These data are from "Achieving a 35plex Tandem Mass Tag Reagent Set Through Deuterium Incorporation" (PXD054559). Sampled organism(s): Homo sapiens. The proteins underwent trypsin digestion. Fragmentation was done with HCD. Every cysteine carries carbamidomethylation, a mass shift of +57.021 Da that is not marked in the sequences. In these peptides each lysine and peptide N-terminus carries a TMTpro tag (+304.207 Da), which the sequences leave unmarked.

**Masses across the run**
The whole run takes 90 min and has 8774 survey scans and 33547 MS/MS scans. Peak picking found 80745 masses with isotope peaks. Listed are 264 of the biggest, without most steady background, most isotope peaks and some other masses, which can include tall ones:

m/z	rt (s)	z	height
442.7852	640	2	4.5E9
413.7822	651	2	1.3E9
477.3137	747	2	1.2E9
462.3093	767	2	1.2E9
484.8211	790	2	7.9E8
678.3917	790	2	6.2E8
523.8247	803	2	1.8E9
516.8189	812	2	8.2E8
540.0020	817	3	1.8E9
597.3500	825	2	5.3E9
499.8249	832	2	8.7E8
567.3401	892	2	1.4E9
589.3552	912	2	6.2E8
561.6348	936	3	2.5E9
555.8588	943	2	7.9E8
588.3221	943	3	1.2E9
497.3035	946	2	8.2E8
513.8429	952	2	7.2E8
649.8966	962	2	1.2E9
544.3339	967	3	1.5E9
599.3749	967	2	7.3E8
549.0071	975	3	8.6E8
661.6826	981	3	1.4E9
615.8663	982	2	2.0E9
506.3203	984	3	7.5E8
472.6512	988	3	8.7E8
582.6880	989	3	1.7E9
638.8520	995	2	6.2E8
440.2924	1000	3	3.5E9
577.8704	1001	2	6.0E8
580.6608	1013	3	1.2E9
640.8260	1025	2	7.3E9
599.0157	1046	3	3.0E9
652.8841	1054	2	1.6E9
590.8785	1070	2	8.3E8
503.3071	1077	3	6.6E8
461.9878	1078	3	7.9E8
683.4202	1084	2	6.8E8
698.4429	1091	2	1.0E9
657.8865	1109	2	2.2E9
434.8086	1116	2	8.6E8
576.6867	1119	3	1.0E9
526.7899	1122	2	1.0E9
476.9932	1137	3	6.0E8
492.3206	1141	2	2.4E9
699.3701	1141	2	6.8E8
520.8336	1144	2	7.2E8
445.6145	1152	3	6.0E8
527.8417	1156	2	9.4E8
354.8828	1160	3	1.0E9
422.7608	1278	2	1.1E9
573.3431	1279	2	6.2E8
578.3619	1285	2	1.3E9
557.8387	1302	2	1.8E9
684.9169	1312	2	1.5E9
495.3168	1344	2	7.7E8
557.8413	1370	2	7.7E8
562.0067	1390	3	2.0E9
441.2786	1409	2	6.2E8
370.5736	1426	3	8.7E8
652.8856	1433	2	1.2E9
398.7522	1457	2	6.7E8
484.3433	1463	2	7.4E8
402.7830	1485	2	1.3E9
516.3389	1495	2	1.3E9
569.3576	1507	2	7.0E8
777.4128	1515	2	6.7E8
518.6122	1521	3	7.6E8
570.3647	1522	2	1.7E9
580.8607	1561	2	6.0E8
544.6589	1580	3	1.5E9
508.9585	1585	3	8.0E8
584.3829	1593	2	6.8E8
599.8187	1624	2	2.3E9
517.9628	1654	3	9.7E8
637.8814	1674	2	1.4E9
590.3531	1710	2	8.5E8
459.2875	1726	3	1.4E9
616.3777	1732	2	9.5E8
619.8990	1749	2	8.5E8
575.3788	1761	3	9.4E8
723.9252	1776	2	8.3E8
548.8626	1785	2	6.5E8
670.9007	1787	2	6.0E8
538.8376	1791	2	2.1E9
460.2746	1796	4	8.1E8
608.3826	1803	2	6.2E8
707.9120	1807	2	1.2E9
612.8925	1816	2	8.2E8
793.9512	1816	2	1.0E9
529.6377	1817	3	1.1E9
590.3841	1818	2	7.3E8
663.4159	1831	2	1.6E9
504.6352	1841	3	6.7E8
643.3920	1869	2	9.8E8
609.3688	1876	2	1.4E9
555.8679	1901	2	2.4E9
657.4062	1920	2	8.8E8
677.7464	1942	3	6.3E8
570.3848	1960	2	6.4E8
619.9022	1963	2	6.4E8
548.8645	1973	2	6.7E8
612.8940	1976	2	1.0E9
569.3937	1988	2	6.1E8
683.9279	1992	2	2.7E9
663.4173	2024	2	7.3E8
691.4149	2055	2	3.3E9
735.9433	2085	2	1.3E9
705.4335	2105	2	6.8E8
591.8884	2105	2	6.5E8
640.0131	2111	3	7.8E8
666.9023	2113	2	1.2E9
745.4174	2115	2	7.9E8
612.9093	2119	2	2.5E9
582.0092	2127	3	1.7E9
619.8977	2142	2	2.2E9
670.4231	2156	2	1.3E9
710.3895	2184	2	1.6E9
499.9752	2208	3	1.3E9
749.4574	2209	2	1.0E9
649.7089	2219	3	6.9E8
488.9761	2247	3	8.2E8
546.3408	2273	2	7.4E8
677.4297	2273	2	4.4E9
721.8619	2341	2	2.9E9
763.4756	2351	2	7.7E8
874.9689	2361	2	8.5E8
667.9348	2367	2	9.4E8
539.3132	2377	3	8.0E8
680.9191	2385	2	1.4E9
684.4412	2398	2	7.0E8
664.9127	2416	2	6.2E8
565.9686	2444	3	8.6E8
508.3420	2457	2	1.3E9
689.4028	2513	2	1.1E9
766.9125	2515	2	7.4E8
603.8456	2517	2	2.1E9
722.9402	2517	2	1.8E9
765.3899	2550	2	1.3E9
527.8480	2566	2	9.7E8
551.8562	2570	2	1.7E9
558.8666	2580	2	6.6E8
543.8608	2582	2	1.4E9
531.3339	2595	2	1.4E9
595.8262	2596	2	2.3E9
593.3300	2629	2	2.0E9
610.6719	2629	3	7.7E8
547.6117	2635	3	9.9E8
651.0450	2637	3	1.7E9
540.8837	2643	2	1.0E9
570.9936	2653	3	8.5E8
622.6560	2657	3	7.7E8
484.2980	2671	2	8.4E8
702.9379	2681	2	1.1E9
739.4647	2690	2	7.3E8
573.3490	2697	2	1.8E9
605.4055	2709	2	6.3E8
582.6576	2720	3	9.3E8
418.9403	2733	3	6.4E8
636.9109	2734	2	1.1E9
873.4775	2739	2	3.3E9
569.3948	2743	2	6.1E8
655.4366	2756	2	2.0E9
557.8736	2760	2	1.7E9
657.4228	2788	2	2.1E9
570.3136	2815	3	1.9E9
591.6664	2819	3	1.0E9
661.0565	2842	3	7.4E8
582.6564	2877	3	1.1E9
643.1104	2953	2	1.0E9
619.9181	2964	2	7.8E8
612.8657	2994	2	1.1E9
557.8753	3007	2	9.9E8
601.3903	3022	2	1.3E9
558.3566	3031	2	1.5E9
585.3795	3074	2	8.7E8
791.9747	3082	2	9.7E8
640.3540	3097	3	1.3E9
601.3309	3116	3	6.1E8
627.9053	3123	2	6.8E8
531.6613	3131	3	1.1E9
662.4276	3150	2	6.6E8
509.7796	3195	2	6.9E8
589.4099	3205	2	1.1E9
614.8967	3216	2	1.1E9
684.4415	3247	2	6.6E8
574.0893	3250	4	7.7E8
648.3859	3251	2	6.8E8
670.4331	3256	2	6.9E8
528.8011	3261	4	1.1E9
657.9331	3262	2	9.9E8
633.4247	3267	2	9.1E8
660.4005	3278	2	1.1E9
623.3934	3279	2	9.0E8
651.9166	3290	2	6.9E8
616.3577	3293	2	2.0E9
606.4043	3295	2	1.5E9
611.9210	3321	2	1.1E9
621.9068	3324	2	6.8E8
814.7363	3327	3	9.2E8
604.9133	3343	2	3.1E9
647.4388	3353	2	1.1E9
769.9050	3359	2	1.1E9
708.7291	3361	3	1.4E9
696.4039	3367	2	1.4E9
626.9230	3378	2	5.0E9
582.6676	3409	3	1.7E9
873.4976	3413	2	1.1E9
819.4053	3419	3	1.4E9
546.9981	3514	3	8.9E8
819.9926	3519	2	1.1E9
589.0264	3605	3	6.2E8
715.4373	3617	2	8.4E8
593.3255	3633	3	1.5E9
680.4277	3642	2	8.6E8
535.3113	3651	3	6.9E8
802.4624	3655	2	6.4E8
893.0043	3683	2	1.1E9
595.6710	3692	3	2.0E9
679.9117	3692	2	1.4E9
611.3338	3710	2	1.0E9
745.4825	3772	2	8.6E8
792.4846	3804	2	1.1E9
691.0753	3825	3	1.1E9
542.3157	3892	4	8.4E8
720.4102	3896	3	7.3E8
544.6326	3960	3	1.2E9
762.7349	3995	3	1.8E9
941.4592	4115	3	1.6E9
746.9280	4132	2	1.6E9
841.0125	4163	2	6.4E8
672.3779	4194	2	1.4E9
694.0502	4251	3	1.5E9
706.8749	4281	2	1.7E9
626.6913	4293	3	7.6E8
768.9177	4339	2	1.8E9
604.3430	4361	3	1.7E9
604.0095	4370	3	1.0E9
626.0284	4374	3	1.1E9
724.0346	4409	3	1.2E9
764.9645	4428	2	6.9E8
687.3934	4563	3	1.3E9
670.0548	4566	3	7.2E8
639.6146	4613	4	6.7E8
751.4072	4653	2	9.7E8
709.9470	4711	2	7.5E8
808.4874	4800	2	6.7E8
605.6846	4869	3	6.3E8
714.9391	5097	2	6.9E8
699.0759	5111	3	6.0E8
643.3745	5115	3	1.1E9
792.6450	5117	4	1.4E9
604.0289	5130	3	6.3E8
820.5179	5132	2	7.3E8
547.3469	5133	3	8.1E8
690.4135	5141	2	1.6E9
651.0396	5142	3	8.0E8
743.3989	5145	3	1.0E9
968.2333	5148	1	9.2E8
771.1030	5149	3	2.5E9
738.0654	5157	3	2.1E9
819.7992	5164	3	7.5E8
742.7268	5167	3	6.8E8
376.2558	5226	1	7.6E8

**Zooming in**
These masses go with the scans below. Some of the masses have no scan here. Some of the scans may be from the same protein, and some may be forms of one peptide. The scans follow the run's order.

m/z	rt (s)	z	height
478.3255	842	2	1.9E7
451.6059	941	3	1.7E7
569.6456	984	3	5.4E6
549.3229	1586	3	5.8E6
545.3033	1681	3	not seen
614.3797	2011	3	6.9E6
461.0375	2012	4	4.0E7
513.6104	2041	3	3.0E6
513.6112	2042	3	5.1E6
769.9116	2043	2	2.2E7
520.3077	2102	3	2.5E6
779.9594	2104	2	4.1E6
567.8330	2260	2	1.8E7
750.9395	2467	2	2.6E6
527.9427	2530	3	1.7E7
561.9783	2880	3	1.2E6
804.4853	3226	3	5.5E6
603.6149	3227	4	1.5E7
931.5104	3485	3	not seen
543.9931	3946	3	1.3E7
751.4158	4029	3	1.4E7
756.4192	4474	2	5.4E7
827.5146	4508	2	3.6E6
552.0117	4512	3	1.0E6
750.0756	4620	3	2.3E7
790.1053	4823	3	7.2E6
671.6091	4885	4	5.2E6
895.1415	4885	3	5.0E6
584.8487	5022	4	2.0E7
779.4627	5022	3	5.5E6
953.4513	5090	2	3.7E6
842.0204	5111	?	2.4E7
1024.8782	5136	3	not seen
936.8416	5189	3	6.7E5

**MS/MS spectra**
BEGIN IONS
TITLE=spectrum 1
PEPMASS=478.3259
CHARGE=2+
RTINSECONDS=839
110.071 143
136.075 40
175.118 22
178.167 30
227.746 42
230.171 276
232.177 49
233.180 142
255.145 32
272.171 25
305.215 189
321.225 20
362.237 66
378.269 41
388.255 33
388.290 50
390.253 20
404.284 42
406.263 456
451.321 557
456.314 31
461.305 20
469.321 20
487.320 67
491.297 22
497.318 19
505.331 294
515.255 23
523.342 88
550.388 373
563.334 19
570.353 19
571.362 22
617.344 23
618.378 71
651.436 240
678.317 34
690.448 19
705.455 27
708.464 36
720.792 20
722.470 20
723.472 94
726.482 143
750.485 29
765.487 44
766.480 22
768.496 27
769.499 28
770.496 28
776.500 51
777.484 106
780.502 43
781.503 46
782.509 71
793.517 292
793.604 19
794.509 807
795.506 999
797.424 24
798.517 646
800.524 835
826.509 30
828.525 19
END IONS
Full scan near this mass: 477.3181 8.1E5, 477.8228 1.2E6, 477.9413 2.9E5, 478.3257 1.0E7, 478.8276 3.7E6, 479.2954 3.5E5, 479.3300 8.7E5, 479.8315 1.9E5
Peptide matches: not identified

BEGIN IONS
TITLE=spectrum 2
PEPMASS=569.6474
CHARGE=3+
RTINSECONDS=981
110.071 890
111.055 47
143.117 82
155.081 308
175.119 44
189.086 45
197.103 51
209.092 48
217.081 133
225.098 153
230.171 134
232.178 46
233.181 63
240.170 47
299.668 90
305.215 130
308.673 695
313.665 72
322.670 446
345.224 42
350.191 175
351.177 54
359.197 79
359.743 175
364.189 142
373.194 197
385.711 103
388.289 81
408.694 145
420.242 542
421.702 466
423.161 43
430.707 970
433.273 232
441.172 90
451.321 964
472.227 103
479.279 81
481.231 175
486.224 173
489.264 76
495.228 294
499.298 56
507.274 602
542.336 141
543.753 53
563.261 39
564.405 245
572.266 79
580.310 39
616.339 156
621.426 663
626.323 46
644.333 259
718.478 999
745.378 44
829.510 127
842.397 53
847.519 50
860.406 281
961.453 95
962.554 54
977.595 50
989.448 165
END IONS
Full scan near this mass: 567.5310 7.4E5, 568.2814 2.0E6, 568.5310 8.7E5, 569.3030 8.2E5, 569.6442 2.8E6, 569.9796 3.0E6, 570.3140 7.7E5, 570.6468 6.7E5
Peptide matches:
#1 DSHTDEPGIK, almost certain, 99%
Ion assignments:
  718.478 y4
  430.707 b5^2
  451.321 y1
  110.071 imm. H
  621.426 y3
  507.274 b2
  420.242 b1
  421.702 b5-18^2
  322.670 b3^2
  155.081 internal PG
  495.228 b6^2
  860.406 b5
  644.333 b3
  564.405 y2
  373.194 b4^2
  359.743 y4^2
  486.224 b6-18^2
  989.448 b6
  616.339 a3
  225.098 internal SH
  364.189 b4-18^2
  217.081 internal TD
  305.215 whole tag
  829.510 y5-18
  961.453 a6
  441.172 internal SHTD
  479.279 a2
  572.266 b8^2
  489.264 b2-18
  313.665 b3-18^2
  962.554 y6
  543.753 b7^2
  842.397 b5-18
  197.103 internal SH-28
  847.519 y5
  626.323 b3-18
  189.086 internal TD-28
  745.378 b4
  563.261 b8-18^2

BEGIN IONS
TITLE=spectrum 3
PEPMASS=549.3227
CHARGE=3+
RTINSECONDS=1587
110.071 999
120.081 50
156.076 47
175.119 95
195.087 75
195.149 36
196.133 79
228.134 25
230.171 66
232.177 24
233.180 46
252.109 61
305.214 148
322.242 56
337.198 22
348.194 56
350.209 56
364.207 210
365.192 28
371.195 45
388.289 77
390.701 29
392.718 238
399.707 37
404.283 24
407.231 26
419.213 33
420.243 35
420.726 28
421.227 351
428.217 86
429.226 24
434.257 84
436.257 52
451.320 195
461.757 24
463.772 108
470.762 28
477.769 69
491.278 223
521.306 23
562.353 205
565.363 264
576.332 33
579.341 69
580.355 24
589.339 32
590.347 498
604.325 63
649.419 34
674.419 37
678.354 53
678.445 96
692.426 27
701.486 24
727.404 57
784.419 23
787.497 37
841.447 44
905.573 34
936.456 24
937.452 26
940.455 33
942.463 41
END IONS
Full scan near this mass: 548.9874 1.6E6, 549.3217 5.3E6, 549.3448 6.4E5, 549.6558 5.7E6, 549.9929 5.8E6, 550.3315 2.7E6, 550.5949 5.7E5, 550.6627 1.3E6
Peptide matches:
#1 FLPISGM[Oxidation]EK, highly likely, 95%
Ion assignments:
  565.363 b2
  392.718 y4^2
  364.207 y3^2
  562.353 y2-18
  451.320 y1
  305.214 whole tag
  727.404 y3
  120.081 imm. F
  580.355 y2
  784.419 y4

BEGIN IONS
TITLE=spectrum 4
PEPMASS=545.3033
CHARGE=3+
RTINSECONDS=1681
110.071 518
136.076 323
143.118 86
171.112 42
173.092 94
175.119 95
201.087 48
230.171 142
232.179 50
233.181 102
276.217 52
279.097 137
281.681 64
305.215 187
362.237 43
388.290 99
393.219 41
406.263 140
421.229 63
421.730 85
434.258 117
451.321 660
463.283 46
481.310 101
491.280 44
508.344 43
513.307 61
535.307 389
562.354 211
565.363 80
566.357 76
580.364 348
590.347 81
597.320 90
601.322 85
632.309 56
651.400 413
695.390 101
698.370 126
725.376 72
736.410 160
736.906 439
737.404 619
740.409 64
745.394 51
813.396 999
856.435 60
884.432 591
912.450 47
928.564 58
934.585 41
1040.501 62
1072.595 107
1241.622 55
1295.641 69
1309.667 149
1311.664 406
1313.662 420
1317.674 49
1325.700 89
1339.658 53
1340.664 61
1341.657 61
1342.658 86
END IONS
Peptide matches:
#1 TEYDAVAEK, almost certain, 99%
Ion assignments:
  813.396 b4
  451.321 y1
  884.432 b5
  651.400 y3
  535.307 b2
  580.364 y2
  136.076 imm. Y
  562.354 y2-18
  305.215 whole tag
  406.263 b1
  279.097 internal YD
  698.370 b3
  173.092 internal AE-28
  143.118 internal AV-28
  281.681 y2-18^2
  856.435 a5
  201.087 internal AE
  171.112 internal AV

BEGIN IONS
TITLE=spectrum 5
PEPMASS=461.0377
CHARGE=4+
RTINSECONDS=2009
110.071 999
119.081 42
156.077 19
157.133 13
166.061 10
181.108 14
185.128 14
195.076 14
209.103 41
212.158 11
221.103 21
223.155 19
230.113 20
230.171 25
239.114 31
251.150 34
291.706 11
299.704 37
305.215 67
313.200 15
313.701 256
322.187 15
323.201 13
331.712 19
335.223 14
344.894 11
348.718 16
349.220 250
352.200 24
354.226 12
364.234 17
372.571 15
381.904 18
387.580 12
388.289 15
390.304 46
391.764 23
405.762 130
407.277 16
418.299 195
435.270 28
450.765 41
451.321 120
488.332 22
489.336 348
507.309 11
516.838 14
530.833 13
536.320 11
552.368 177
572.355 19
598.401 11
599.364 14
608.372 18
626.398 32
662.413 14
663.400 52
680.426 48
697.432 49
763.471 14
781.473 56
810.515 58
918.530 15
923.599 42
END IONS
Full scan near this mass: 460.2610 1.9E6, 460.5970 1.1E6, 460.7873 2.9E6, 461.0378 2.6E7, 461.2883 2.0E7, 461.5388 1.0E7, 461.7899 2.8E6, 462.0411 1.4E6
Peptide matches:
#1 LAHALLHTQTK, almost certain, 99%
Ion assignments:
  110.071 imm. H
  489.336 b2
  313.701 b3^2
  349.220 b4^2
  418.299 b1
  552.368 y2
  405.762 b5^2
  451.321 y1
  305.215 whole tag
  810.515 b5
  781.473 y4
  663.400 y3-17
  697.432 b4
  680.426 y3
  390.304 a1
  923.599 b6
  450.765 y5-18^2
  209.103 internal AH
  251.150 internal LH
  626.398 b3
  239.114 internal HT
  435.270 internal HALL
  352.200 internal LHT
  221.103 internal HT-18
  230.113 internal TQ
  223.155 internal LH-28
  572.355 b8-18^2
  331.712 y3-18^2
  608.372 y8^2
  364.234 internal LLH
  322.187 internal HAL
  918.530 y5
  763.471 y4-18
  185.128 internal AL
  181.108 internal AH-28
  599.364 y8-18^2
  662.413 y3-18
  530.833 b7^2
  157.133 internal AL-28
  354.226 b7^3
  598.401 a3
  507.309 y6-18^2

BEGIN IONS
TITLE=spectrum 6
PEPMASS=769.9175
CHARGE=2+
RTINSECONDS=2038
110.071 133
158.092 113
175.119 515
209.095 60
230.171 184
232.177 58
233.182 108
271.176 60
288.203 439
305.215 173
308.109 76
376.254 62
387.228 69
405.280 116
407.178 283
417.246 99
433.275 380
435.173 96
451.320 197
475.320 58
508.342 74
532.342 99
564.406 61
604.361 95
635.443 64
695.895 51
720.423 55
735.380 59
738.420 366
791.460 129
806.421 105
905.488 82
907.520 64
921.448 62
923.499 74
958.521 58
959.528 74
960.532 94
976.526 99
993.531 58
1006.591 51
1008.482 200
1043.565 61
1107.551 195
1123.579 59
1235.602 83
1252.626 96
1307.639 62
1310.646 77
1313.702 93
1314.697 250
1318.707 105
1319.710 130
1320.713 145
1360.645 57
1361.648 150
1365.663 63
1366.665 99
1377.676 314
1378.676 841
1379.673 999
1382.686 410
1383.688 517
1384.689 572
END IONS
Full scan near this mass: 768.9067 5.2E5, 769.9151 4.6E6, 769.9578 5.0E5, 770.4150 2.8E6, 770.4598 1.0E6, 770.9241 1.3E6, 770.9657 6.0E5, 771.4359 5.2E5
Peptide matches:
#1 QVSTAMAEEIR, highly likely, 90%
Ion assignments:
  175.119 y1
  288.203 y2
  433.275 b1
  305.215 whole tag
  791.460 b5
  405.280 a1
  158.092 y1-17
  417.246 y3
  532.342 b2
  271.176 y2-17
  993.531 b7
  720.423 b4

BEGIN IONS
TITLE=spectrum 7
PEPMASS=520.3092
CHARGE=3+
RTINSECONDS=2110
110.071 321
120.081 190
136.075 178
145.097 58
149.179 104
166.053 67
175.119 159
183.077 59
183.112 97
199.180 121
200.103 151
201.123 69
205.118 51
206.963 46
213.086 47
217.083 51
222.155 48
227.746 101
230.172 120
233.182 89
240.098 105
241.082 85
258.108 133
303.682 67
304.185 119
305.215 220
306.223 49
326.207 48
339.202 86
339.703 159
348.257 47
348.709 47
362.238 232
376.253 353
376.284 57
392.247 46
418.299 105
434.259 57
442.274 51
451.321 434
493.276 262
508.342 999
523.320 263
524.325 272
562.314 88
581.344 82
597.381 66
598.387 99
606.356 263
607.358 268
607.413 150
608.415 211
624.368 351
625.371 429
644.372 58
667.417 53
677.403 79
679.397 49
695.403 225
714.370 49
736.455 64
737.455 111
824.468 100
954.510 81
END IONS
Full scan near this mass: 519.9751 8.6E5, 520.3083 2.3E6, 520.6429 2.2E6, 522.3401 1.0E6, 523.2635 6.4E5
Peptide matches:
#1 AFTAQEVGK, almost certain, 99%
Ion assignments:
  508.342 y2
  451.321 y1
  376.253 b1
  624.368 b3
  606.356 b3-18
  523.320 b2
  695.403 b4
  305.215 whole tag
  120.081 imm. F
  607.413 y3
  677.403 b4-18
  736.455 y4
  348.257 a1

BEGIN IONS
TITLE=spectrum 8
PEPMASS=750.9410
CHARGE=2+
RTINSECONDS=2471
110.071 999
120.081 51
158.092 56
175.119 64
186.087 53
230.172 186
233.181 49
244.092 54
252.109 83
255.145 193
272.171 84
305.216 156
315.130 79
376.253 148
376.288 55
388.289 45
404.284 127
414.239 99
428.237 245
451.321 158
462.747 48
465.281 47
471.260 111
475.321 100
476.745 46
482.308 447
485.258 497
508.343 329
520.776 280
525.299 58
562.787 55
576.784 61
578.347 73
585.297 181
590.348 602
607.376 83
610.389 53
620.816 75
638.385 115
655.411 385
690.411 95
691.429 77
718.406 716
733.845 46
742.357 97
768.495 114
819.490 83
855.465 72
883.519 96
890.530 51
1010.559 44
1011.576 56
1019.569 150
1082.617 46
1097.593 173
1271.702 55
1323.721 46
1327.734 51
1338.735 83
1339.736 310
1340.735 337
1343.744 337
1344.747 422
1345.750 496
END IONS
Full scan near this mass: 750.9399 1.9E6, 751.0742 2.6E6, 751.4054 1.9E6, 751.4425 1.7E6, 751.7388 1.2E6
Peptide matches:
#1 VSSLQAEPLPR, almost certain, 99%
Ion assignments:
  482.308 y4
  255.145 y2-17
  1097.593 y10
  305.216 whole tag
  1019.569 b7
  404.284 b1
  272.171 y2
  819.490 b5
  691.429 b4
  578.347 b3
  175.119 y1
  158.092 y1-17
  376.288 a1
  890.530 b6
  465.281 y4-17
  1010.559 y9
Probably mixed in: AVDQHNAEAQDIFGK, 3+, precursor 751.07. Ions: y1 451.321, b2 475.321, y2 508.343, b3 590.348, y3 655.411, b4 718.406, y4 768.495, b5 855.465, y5 883.519, y6 1011.576, y7 1082.617

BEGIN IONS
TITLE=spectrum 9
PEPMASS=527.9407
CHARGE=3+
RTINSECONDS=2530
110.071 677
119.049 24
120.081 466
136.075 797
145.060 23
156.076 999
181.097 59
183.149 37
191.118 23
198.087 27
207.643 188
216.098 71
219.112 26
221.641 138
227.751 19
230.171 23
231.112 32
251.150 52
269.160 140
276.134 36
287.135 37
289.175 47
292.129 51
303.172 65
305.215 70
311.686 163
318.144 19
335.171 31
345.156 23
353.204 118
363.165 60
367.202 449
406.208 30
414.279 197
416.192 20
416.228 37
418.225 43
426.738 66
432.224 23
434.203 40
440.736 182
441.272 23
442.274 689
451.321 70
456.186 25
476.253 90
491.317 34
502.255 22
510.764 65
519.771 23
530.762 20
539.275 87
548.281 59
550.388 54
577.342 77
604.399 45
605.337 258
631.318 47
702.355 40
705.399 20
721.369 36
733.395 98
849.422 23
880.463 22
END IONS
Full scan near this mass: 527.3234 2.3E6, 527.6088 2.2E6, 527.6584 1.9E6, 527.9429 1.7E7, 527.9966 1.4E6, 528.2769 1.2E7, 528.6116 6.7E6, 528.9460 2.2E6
Peptide matches:
#1 HYQFASGAFLH, almost certain, 99%
Ion assignments:
  156.076 y1
  136.075 imm. Y
  442.274 b1
  110.071 imm. H
  120.081 imm. F
  367.202 b3^2
  605.337 b2
  414.279 a1
  440.736 b4^2
  269.160 y2
  221.641 b1^2
  733.395 b3
  476.253 b5^2
  539.275 b7-18^2
  577.342 a2
  216.098 internal ASG
  305.215 whole tag
  510.764 b6-18^2
  303.172 b2^2
  363.165 internal FASG
  548.281 b7^2
  251.150 y2-18
  292.129 internal YQ
  631.318 y6
  434.203 internal QFAS
  702.355 y7
  287.135 internal ASGA
  416.228 y3
  276.134 internal QF
  198.087 internal ASG-18
  219.112 internal FA
  849.422 y8
  432.224 b4-17^2
  191.118 internal FA-28
  519.771 b6^2
  145.060 internal SG
  880.463 b4
  705.399 a3

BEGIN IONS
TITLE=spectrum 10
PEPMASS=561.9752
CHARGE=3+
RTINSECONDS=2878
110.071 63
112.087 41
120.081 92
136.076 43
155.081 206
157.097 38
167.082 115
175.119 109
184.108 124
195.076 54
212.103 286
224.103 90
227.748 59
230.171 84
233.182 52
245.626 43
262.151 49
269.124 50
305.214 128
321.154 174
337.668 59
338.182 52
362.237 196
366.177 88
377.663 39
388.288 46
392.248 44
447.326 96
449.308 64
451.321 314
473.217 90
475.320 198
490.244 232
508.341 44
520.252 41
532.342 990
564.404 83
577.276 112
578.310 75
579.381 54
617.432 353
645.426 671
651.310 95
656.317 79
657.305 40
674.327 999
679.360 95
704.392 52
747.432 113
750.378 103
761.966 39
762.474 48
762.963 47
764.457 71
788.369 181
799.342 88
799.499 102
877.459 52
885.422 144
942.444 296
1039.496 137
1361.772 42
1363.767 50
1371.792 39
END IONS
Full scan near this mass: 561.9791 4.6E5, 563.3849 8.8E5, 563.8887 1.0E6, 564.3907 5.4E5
Peptide matches:
#1 GIGLPGPNPSPMSR, almost certain, 99%
Ion assignments:
  674.327 y6
  532.342 b3
  645.426 b4
  617.432 a4
  942.444 y9
  212.103 internal PN
  490.244 y4
  155.081 internal PG
  475.320 b2
  362.237 b1
  788.369 y7
  885.422 y8
  1039.496 y10
  305.214 whole tag
  184.108 internal PN-28
  577.276 y5
  175.119 y1
  799.499 b6
  447.326 a2
  473.217 y4-17
  366.177 internal PGPN
  656.317 y6-18
  337.668 y6^2
  269.124 internal GPN
  262.151 y2
  245.626 y4^2
  112.087 imm. R-17
  520.252 y10^2
  657.305 y6-17

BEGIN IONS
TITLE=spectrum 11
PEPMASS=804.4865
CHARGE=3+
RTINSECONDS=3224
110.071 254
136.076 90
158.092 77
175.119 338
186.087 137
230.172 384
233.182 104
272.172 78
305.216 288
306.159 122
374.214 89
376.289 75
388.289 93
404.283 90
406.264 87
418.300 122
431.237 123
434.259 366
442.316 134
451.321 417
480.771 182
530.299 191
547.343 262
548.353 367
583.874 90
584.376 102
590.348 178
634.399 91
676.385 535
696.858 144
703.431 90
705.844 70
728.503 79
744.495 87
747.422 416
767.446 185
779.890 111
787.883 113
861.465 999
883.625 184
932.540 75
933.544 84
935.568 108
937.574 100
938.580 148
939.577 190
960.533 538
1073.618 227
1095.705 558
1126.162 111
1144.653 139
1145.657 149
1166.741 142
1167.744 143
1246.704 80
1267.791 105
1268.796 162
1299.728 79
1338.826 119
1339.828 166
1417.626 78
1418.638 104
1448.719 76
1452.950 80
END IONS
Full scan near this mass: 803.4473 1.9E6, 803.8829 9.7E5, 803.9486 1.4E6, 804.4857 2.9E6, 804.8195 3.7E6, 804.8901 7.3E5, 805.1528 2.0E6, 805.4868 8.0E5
Peptide matches:
#1 ELEANVLATAPDKK, almost certain, 99%
Ion assignments:
  861.465 b5
  1095.705 y4
  960.533 b6
  676.385 b3
  451.321 y1
  747.422 b4
  548.353 y4^2
  434.259 b1
  305.216 whole tag
  547.343 b2
  1073.618 b7
  883.625 y2
  1339.828 y7 iso1
  1268.796 y6 iso1
  1145.657 b8 iso1
  1167.744 y5 iso1
  1166.741 y5
  1144.653 b8
  186.087 internal AN
  442.316 y2^2
  1338.826 y7
  1267.791 y6
  584.376 y5^2 iso1
  634.399 y6^2
  583.874 y5^2
  406.264 a1
  933.544 a6 iso1
  158.092 internal AN-28
  932.540 a6

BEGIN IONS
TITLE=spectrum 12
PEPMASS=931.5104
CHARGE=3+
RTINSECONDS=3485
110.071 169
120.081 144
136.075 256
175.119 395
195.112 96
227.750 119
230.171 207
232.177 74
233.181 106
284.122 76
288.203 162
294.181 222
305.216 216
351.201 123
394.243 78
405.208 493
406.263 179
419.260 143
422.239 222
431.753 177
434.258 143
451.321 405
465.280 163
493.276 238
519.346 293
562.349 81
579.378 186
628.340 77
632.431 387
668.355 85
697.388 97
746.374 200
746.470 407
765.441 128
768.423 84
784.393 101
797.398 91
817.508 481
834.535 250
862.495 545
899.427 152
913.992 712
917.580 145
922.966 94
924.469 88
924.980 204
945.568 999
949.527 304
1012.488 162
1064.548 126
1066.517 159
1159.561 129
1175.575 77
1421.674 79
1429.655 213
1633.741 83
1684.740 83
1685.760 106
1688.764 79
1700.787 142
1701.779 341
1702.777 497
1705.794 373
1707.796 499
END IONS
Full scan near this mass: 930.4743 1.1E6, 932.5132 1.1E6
Peptide matches:
#1 TLLNAQPPVGAAYQDSPGEQK, almost certain, 99%
Ion assignments:
  945.568 b6
  862.495 y5
  817.508 b5
  746.470 b4
  451.321 y1
  632.431 b3
  949.527 y6
  519.346 b2
  136.075 imm. Y
  493.276 internal PPVGAA
  294.181 internal PPV
  422.239 internal QPPV
  305.216 whole tag
  579.378 y2
  406.263 b1
  431.753 y5^2
  765.441 y4
  1064.548 y7
  351.201 internal PPVG
  924.469 y15^2
  562.349 y2-17
  1175.575 y8-17
  284.122 internal PGE
Probably mixed in: ESFESQFLADTER, 2+, precursor 931.96. Ions: y1 175.119, y3 405.208, b3 668.355, b4 797.398, b6 1012.488, y9 1066.517, b7 1159.561, y12 1429.655

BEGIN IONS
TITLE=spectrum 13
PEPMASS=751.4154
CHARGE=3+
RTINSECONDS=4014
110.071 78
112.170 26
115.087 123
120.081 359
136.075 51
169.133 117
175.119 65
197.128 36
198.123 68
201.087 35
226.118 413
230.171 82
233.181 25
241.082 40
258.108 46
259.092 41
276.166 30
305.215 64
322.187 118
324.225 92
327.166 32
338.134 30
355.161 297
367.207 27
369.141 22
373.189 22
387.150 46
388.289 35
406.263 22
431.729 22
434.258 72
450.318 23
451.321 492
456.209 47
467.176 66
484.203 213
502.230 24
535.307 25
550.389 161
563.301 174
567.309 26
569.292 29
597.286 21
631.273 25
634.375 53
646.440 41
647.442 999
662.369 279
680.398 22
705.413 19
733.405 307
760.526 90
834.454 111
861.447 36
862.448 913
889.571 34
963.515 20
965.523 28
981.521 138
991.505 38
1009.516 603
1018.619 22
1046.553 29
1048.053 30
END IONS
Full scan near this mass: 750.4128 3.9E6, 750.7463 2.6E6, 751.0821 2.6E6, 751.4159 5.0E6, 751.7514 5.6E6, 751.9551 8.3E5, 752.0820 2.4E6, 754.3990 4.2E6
Peptide matches:
#1 EEVAEFPQEELPVK, almost certain, 99%
Ion assignments:
  647.442 y3
  862.448 b5
  1009.516 b6
  451.321 y1
  226.118 internal PQ
  120.081 imm. F
  733.405 b4
  355.161 internal PQE
  662.369 b3
  484.203 internal PQEE
  563.301 b2
  550.389 y2
  981.521 a6
  169.133 internal PV-28
  834.454 a5
  324.225 y3^2
  760.526 y4
  434.258 b1
  198.123 internal PQ-28
  305.215 whole tag
  634.375 a3
  258.108 internal QE
  387.150 internal QEE
  259.092 internal EE
  241.082 internal EE-18
  991.505 b6-18
  197.128 internal PV
  201.087 internal AE
  889.571 y5
  535.307 a2
  502.230 internal EFPQ
  373.189 internal FPQ
  369.141 internal QEE-18
  1018.619 y6
  406.263 a1
  597.286 internal PQEEL
  705.413 a4

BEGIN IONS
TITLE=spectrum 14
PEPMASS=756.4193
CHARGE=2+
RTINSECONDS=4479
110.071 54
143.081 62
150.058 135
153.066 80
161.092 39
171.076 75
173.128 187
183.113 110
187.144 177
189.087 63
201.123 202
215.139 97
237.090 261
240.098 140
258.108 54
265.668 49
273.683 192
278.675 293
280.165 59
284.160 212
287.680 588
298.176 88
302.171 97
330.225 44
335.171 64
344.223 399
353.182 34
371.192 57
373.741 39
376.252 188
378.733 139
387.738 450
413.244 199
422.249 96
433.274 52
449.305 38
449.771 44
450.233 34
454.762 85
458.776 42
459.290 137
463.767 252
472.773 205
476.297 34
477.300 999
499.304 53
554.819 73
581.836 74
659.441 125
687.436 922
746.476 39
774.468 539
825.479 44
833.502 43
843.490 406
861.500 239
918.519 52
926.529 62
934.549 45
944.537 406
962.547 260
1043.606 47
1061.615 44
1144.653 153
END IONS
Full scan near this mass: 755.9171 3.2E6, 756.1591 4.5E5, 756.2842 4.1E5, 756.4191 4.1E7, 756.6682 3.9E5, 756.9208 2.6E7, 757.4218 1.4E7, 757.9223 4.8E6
Peptide matches:
#1 ATPLSSTVTLSM, almost certain, 99%
Ion assignments:
  477.300 b2
  687.436 b4
  774.468 b5
  944.537 b7-18
  843.490 b6-18
  237.090 y2
  962.547 b7
  861.500 b6
  284.160 internal TVT-18
  201.123 internal LS
  376.252 b1
  173.128 internal LS-28
  187.144 internal TL-28
  1144.653 b9-18
  459.290 b2-18
  150.058 y1
  659.441 a4
  183.113 internal LS-18
  302.171 internal TVT
  215.139 internal TL
  298.176 internal PLS
  171.076 internal ST-18
  189.087 internal ST
  280.165 internal PLS-18
  1043.606 b8-18
  934.549 a7
  1061.615 b8
  833.502 a6
  161.092 internal ST-28
  746.476 a5
  449.305 a2

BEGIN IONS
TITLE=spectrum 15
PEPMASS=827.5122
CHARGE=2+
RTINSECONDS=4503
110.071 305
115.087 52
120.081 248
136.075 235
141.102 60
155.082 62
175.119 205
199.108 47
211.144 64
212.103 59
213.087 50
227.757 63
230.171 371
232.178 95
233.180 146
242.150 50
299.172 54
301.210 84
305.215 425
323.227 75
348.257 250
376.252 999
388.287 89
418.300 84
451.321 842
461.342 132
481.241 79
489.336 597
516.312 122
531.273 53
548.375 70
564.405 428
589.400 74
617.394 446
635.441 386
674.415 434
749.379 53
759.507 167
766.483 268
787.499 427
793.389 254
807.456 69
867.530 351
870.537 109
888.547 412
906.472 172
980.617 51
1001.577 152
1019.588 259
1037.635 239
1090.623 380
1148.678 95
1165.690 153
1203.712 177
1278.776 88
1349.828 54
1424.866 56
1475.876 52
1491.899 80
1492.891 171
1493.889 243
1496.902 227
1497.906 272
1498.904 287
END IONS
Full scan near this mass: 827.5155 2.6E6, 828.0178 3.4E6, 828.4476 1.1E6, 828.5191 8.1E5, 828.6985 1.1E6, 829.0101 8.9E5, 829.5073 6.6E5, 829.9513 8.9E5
Peptide matches:
#1 AIQGLTMALK, almost certain, 99%
Ion assignments:
  376.252 b1
  451.321 y1
  489.336 b2
  617.394 b3
  674.415 b4
  564.405 y2
  787.499 b5
  305.215 whole tag
  888.547 b6
  635.441 y3
  1090.623 b8
  867.530 y5
  766.483 y4
  1019.588 b7
  348.257 a1
  1037.635 y7
  1203.712 b9
  759.507 a5
  1165.690 y8
  1001.577 b7-18
  461.342 a2
  870.537 b6-18
  1278.776 y9
  589.400 a3
  299.172 internal IQG
  980.617 y6
  242.150 internal IQ

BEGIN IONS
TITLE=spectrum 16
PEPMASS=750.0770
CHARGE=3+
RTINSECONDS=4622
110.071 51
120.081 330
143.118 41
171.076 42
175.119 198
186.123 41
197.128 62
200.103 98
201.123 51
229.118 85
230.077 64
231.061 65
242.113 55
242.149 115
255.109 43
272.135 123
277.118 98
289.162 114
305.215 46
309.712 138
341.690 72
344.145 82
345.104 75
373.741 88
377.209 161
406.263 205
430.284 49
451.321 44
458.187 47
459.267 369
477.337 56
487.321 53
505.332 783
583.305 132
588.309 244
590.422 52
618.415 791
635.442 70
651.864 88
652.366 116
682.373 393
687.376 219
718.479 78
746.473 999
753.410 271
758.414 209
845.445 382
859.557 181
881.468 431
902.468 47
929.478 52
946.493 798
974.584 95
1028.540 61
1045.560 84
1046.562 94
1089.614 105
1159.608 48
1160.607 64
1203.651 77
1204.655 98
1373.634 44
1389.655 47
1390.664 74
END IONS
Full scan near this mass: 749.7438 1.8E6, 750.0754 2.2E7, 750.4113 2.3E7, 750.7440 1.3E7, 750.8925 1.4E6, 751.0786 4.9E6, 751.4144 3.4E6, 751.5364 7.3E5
Peptide matches:
#1 TVLQIDDNVTSAVEGINR, almost certain, 99%
Ion assignments:
  746.473 b4
  946.493 y9
  618.415 b3
  505.332 b2
  845.445 y8
  459.267 y4
  588.309 y5
  687.376 y6
  758.414 y7
  406.263 b1
  175.119 y1
  859.557 b5
  272.135 y2-17
  242.149 internal LQ
  289.162 y2
  1089.614 b7
  1204.655 b8 iso1
  974.584 b6
  1046.562 y10 iso1
  229.118 internal ID
  1045.560 y10
  344.145 internal IDD
  718.479 a4
  1203.651 b8
  345.104 internal DDN
  1390.664 y13 iso1
  231.061 internal DD
  1160.607 y11 iso1
  230.077 internal DN
  1028.540 y10-17
  477.337 a2
  487.321 b2-18
  929.478 y9-17
  590.422 a3
  201.123 internal VT
  1159.608 y11
  1389.655 y13
  458.187 internal IDDN
  305.215 whole tag

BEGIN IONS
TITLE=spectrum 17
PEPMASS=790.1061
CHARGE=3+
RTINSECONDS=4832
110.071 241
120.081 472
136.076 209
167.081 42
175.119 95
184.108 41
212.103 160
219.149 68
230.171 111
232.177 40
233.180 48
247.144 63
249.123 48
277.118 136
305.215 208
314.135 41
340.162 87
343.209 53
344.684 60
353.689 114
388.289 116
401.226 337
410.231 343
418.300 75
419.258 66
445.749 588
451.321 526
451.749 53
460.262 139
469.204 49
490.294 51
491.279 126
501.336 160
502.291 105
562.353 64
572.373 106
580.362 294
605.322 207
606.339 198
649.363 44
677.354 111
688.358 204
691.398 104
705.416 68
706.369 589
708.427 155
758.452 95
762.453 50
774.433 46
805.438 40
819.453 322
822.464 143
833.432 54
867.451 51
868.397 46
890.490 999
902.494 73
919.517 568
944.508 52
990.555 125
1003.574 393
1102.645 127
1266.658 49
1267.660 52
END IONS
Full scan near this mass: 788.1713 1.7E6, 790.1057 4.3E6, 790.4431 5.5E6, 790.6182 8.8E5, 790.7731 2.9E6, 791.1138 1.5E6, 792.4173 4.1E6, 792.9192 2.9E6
Peptide matches:
#1 NADTLALVFEAPNQEK, almost certain, 99%
Ion assignments:
  890.490 b6
  706.369 b4
  919.517 y5
  451.321 y1
  120.081 imm. F
  1003.574 b7
  819.453 b5
  580.362 y2
  305.215 whole tag
  605.322 b3
  688.358 b4-18
  212.103 internal PN
  708.427 y3
  822.464 y4
  460.262 y5^2
  277.118 internal FE
  1102.645 b8
  990.555 y6
  691.398 y3-17
  340.162 internal PNQ
  902.494 y5-17
  219.149 internal VF-28
  419.258 b1
  562.353 y2-18
  247.144 internal VF
  451.749 y5-17^2
  1267.660 y8 iso1
  490.294 b2
  1266.658 y8
  469.204 internal PNQE
  249.123 internal FE-28
  184.108 internal PN-28
  805.438 y4-17

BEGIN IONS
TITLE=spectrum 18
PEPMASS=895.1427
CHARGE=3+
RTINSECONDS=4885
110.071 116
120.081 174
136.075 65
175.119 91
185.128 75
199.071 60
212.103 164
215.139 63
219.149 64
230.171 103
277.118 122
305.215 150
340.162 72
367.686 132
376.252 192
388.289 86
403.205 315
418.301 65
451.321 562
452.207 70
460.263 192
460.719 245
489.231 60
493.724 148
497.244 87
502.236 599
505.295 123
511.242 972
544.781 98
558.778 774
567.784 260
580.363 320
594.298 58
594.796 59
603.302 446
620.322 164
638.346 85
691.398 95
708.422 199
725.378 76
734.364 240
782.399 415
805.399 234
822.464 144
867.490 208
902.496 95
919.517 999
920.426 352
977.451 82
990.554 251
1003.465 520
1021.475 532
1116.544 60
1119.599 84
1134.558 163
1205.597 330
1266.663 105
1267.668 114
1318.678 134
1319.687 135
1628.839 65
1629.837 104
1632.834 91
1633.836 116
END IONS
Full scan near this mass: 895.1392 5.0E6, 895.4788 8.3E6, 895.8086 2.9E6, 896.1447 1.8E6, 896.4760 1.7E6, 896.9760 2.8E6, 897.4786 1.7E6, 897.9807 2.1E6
Against scan 17, the neutral mass is about 315.11 Da heavier. Recurring here: scan 17's y1, y2, y3, y4, y5, y5^2, y6 and y8. Moved by the same mass: that scan's b1 to 734.364 (b4 here), b2 to 805.399 (b5 here), b3 to 920.426 (b6 here), b4 to 1021.475 (b7 here), b5 to 1134.558 (b8 here).
Peptide matches:
#1 AEDNADTLALVFEAPNQEK, almost certain, 99%
Ion assignments:
  919.517 y5
  451.321 y1
  1021.475 b7
  1003.465 b7-18
  920.426 b6
  1205.597 b9
  580.363 y2
  990.554 y6
  734.364 b4
  805.399 b5
  708.422 y3
  376.252 b1
  460.263 y5^2
  120.081 imm. F
  212.103 internal PN
  620.322 b3
  1134.558 b8
  305.215 whole tag
  822.464 y4
  1319.687 b10 iso1
  1318.678 b10
  505.295 b2
  277.118 internal FE
  1267.668 y8 iso1
  1266.663 y8
  691.398 y3-17
  902.496 y5-17
  1119.599 y7
  185.128 internal LA
  340.162 internal PNQ
  215.139 internal TL
  1116.544 b8-18

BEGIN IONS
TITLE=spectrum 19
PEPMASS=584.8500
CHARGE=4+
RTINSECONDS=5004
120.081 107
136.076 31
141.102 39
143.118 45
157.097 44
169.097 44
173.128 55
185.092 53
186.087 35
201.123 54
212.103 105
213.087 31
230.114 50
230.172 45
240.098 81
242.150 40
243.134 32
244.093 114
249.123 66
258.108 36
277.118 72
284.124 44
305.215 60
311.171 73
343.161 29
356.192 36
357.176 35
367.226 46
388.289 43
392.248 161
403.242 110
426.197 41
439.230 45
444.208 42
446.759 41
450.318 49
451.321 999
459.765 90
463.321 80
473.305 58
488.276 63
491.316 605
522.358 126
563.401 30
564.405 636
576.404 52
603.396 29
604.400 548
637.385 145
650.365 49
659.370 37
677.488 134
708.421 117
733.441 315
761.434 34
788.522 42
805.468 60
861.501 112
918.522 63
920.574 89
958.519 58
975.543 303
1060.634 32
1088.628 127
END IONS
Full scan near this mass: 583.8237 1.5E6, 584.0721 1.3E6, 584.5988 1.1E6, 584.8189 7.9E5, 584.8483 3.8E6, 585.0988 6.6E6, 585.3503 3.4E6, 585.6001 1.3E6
Peptide matches:
#1 SVIEQGGIQTVDQLIK, almost certain, 99%
Ion assignments:
  451.321 y1
  564.405 y2
  491.316 b2
  604.400 b3
  733.441 b4
  975.543 b7
  392.248 b1
  677.488 y3
  1088.628 b8
  244.093 internal DQ
  861.501 b5
  212.103 internal QT-18
  920.574 y5
  240.098 internal EQ-18
  463.321 a2
  918.522 b6
  305.215 whole tag
  473.305 b2-18
  958.519 b7-17
  173.128 internal TV-28
  201.123 internal TV
  576.404 a3
  230.114 internal QT
  444.208 internal QTVD
  788.522 y4-17
  242.150 internal IQ
  356.192 internal QGGI
  258.108 internal EQ
  186.087 internal QG
  357.176 internal DQL
  1060.634 a8
  243.134 internal IE
  343.161 internal VDQ

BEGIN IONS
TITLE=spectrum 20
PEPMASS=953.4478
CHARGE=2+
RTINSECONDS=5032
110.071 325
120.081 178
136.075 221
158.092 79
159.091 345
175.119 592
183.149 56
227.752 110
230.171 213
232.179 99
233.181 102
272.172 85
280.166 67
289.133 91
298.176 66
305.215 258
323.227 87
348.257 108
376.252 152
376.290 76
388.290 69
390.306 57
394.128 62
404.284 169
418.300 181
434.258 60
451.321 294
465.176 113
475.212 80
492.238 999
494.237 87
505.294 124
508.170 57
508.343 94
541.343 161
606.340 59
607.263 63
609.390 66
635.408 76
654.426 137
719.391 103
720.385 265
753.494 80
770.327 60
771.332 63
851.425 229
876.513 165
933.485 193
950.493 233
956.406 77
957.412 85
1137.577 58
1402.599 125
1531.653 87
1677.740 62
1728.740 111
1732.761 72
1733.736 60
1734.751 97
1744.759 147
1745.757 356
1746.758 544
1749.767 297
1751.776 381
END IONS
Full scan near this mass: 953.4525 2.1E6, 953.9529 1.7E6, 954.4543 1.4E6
Peptide matches:
#1 AETNMVWYDWMR, almost certain, 99%
Ion assignments:
  492.238 y3
  175.119 y1
  159.091 imm. W
  720.385 b4
  305.215 whole tag
  950.493 b6
  851.425 b5
  136.075 imm. Y
  376.252 b1
  505.294 b2
  465.176 internal WYD
  348.257 a1
  289.133 y2-17
  957.412 y6 iso1
  475.212 y3-17
  158.092 y1-17
  956.406 y6
  607.263 y4
  770.327 y5
  606.340 b3

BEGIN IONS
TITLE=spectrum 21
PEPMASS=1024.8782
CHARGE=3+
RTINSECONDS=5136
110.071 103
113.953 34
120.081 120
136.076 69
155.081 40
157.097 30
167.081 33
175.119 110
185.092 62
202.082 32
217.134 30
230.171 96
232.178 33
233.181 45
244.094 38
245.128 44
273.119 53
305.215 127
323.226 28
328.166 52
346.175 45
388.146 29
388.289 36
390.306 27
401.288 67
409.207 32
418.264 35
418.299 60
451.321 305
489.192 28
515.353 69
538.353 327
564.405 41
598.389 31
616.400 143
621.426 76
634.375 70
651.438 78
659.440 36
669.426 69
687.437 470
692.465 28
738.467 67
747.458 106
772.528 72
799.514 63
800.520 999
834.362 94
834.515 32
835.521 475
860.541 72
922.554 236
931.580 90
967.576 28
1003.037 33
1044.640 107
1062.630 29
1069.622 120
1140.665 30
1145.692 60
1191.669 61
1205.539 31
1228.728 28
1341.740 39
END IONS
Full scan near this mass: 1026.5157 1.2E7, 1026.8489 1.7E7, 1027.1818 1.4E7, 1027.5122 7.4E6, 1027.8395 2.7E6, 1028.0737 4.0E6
Peptide matches:
#1 TLDLLAMEPGMVNGETESSTAGLK, highly likely, 90%
Ion assignments:
  451.321 y1
  305.215 whole tag
  747.458 b4
  931.580 b6
  621.426 y3
  860.541 b5
  634.375 b3
  1191.669 b8
  564.405 y2
  1062.630 b7
  692.465 y4
  967.576 y7

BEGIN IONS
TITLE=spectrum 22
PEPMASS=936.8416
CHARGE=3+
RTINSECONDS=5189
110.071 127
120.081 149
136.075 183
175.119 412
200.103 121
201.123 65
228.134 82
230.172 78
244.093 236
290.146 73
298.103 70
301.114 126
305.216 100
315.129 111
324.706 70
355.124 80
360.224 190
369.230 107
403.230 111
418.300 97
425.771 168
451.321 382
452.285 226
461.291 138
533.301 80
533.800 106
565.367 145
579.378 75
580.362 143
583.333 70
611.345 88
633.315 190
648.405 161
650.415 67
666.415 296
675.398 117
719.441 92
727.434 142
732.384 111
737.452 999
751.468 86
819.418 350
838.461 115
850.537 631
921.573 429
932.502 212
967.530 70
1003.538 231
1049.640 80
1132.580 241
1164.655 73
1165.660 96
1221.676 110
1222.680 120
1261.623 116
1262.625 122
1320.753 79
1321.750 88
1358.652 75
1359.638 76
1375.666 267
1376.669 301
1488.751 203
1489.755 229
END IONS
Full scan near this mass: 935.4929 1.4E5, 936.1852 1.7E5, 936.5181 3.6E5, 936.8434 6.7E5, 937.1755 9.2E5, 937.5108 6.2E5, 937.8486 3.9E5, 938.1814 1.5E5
Peptide matches:
#1 FLTALAQDGVINEEALSVTELDR, almost certain, 99%
Ion assignments:
  737.452 b4
  850.537 b5
  921.573 b6
  175.119 y1
  819.418 y7
  1376.669 y12 iso1
  666.415 b3
  1375.666 y12
  1132.580 y10
  244.093 internal QD
  1003.538 y9
  1489.755 y13 iso1
  452.285 b1
  932.502 y8
  1488.751 y13
  633.315 y5
  648.405 b3-18
  120.081 imm. F
  565.367 b2
  301.114 internal QDG
  1262.625 y11 iso1
  200.103 internal AQ
  1222.680 b9 iso1
  1261.623 y11
  403.230 y3
  315.129 internal AQD
  732.384 y6
  1221.676 b9
  305.216 whole tag
  1165.660 b8 iso1
  719.441 b4-18
  1321.750 b10 iso1
  228.134 internal IN
  1049.640 b7
  1320.753 b10
  1358.652 y12-17
  290.146 y2
  1164.655 b8
  201.123 internal LS

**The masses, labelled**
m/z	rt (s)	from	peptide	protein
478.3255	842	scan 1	unknown	-
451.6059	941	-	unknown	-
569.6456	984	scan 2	DSHTDEPGIK	THUMPD2
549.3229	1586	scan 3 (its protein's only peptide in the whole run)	FLPISGM[Oxidation]EK	CD163 (rests on one peptide)
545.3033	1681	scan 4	TEYDAVAEK	SMC4
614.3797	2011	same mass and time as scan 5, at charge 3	LAHALLHTQTK	RAB3GAP2
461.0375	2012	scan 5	LAHALLHTQTK	RAB3GAP2
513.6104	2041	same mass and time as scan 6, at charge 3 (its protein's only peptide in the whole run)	QVSTAMAEEIR	MFN2 (rests on one peptide)
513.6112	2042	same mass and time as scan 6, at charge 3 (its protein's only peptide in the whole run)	QVSTAMAEEIR	MFN2 (rests on one peptide)
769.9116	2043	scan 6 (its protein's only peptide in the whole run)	QVSTAMAEEIR	MFN2 (rests on one peptide)
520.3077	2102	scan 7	AFTAQEVGK	THUMPD2
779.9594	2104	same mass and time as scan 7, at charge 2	AFTAQEVGK	THUMPD2
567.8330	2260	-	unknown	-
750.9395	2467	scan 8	VSSLQAEPLPR	RAB3GAP2
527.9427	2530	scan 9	HYQFASGAFLH	PDCD6IP
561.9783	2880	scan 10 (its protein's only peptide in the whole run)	GIGLPGPNPSPMSR	DERPC (rests on one peptide)
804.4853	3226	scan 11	ELEANVLATAPDKK	SMC4
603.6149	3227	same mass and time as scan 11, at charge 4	ELEANVLATAPDKK	SMC4
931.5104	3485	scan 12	TLLNAQPPVGAAYQDSPGEQK	CDK5RAP2
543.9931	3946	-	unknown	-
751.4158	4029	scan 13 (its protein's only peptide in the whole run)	EEVAEFPQEELPVK	SPICE1 (rests on one peptide)
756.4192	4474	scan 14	ATPLSSTVTLSM	PCNA
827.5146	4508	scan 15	AIQGLTMALK	CDK5RAP2
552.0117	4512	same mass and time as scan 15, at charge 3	AIQGLTMALK	CDK5RAP2
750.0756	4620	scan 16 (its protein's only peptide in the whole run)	TVLQIDDNVTSAVEGINR	TOMM34 (rests on one peptide)
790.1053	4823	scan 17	NADTLALVFEAPNQEK	PCNA
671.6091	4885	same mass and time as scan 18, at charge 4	AEDNADTLALVFEAPNQEK	PCNA
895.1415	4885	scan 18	AEDNADTLALVFEAPNQEK	PCNA
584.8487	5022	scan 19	SVIEQGGIQTVDQLIK	PDCD6IP
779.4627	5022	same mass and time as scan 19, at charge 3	SVIEQGGIQTVDQLIK	PDCD6IP
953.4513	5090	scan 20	AETNMVWYDWMR	XPNPEP3
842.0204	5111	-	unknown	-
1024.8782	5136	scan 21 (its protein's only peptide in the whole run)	TLDLLAMEPGMVNGETESSTAGLK	INTS8 (rests on one peptide)
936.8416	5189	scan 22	FLTALAQDGVINEEALSVTELDR	PDCD6IP

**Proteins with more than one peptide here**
- Scans 2 and 7: 2 peptides of U6 snRNA (guanine-N(2))-methyltransferase THUMPD2 (THUMPD2, Q9BTF0). These scans cover residues 220-228 and 430-439 of its 503 residues.
- Scans 4 and 11: 2 peptides of Structural maintenance of chromosomes protein 4 (SMC4, Q9NTJ3). These scans cover residues 841-854 and 868-876 of its 1288 residues.
- Scans 5 and 8: 2 peptides of Rab3 GTPase-activating protein non-catalytic subunit (RAB3GAP2, Q9H2M9). These scans cover residues 914-924 and 1312-1322 of its 1393 residues.
- Scans 9, 19 and 22: 3 peptides of Programmed cell death 6-interacting protein (PDCD6IP, Q8WUM4). These scans cover residues 152-162, 423-438 and 584-606 of its 868 residues.
- Scans 12 and 15: 2 peptides of CDK5 regulatory subunit-associated protein 2 (CDK5RAP2, Q96SN8). These scans cover residues 319-328 and 1005-1025 of its 1893 residues.
- Scans 14, 17 and 18: 3 peptides of Proliferating cell nuclear antigen (PCNA, P12004). These scans cover residues 92-110 and 218-229 of its 261 residues.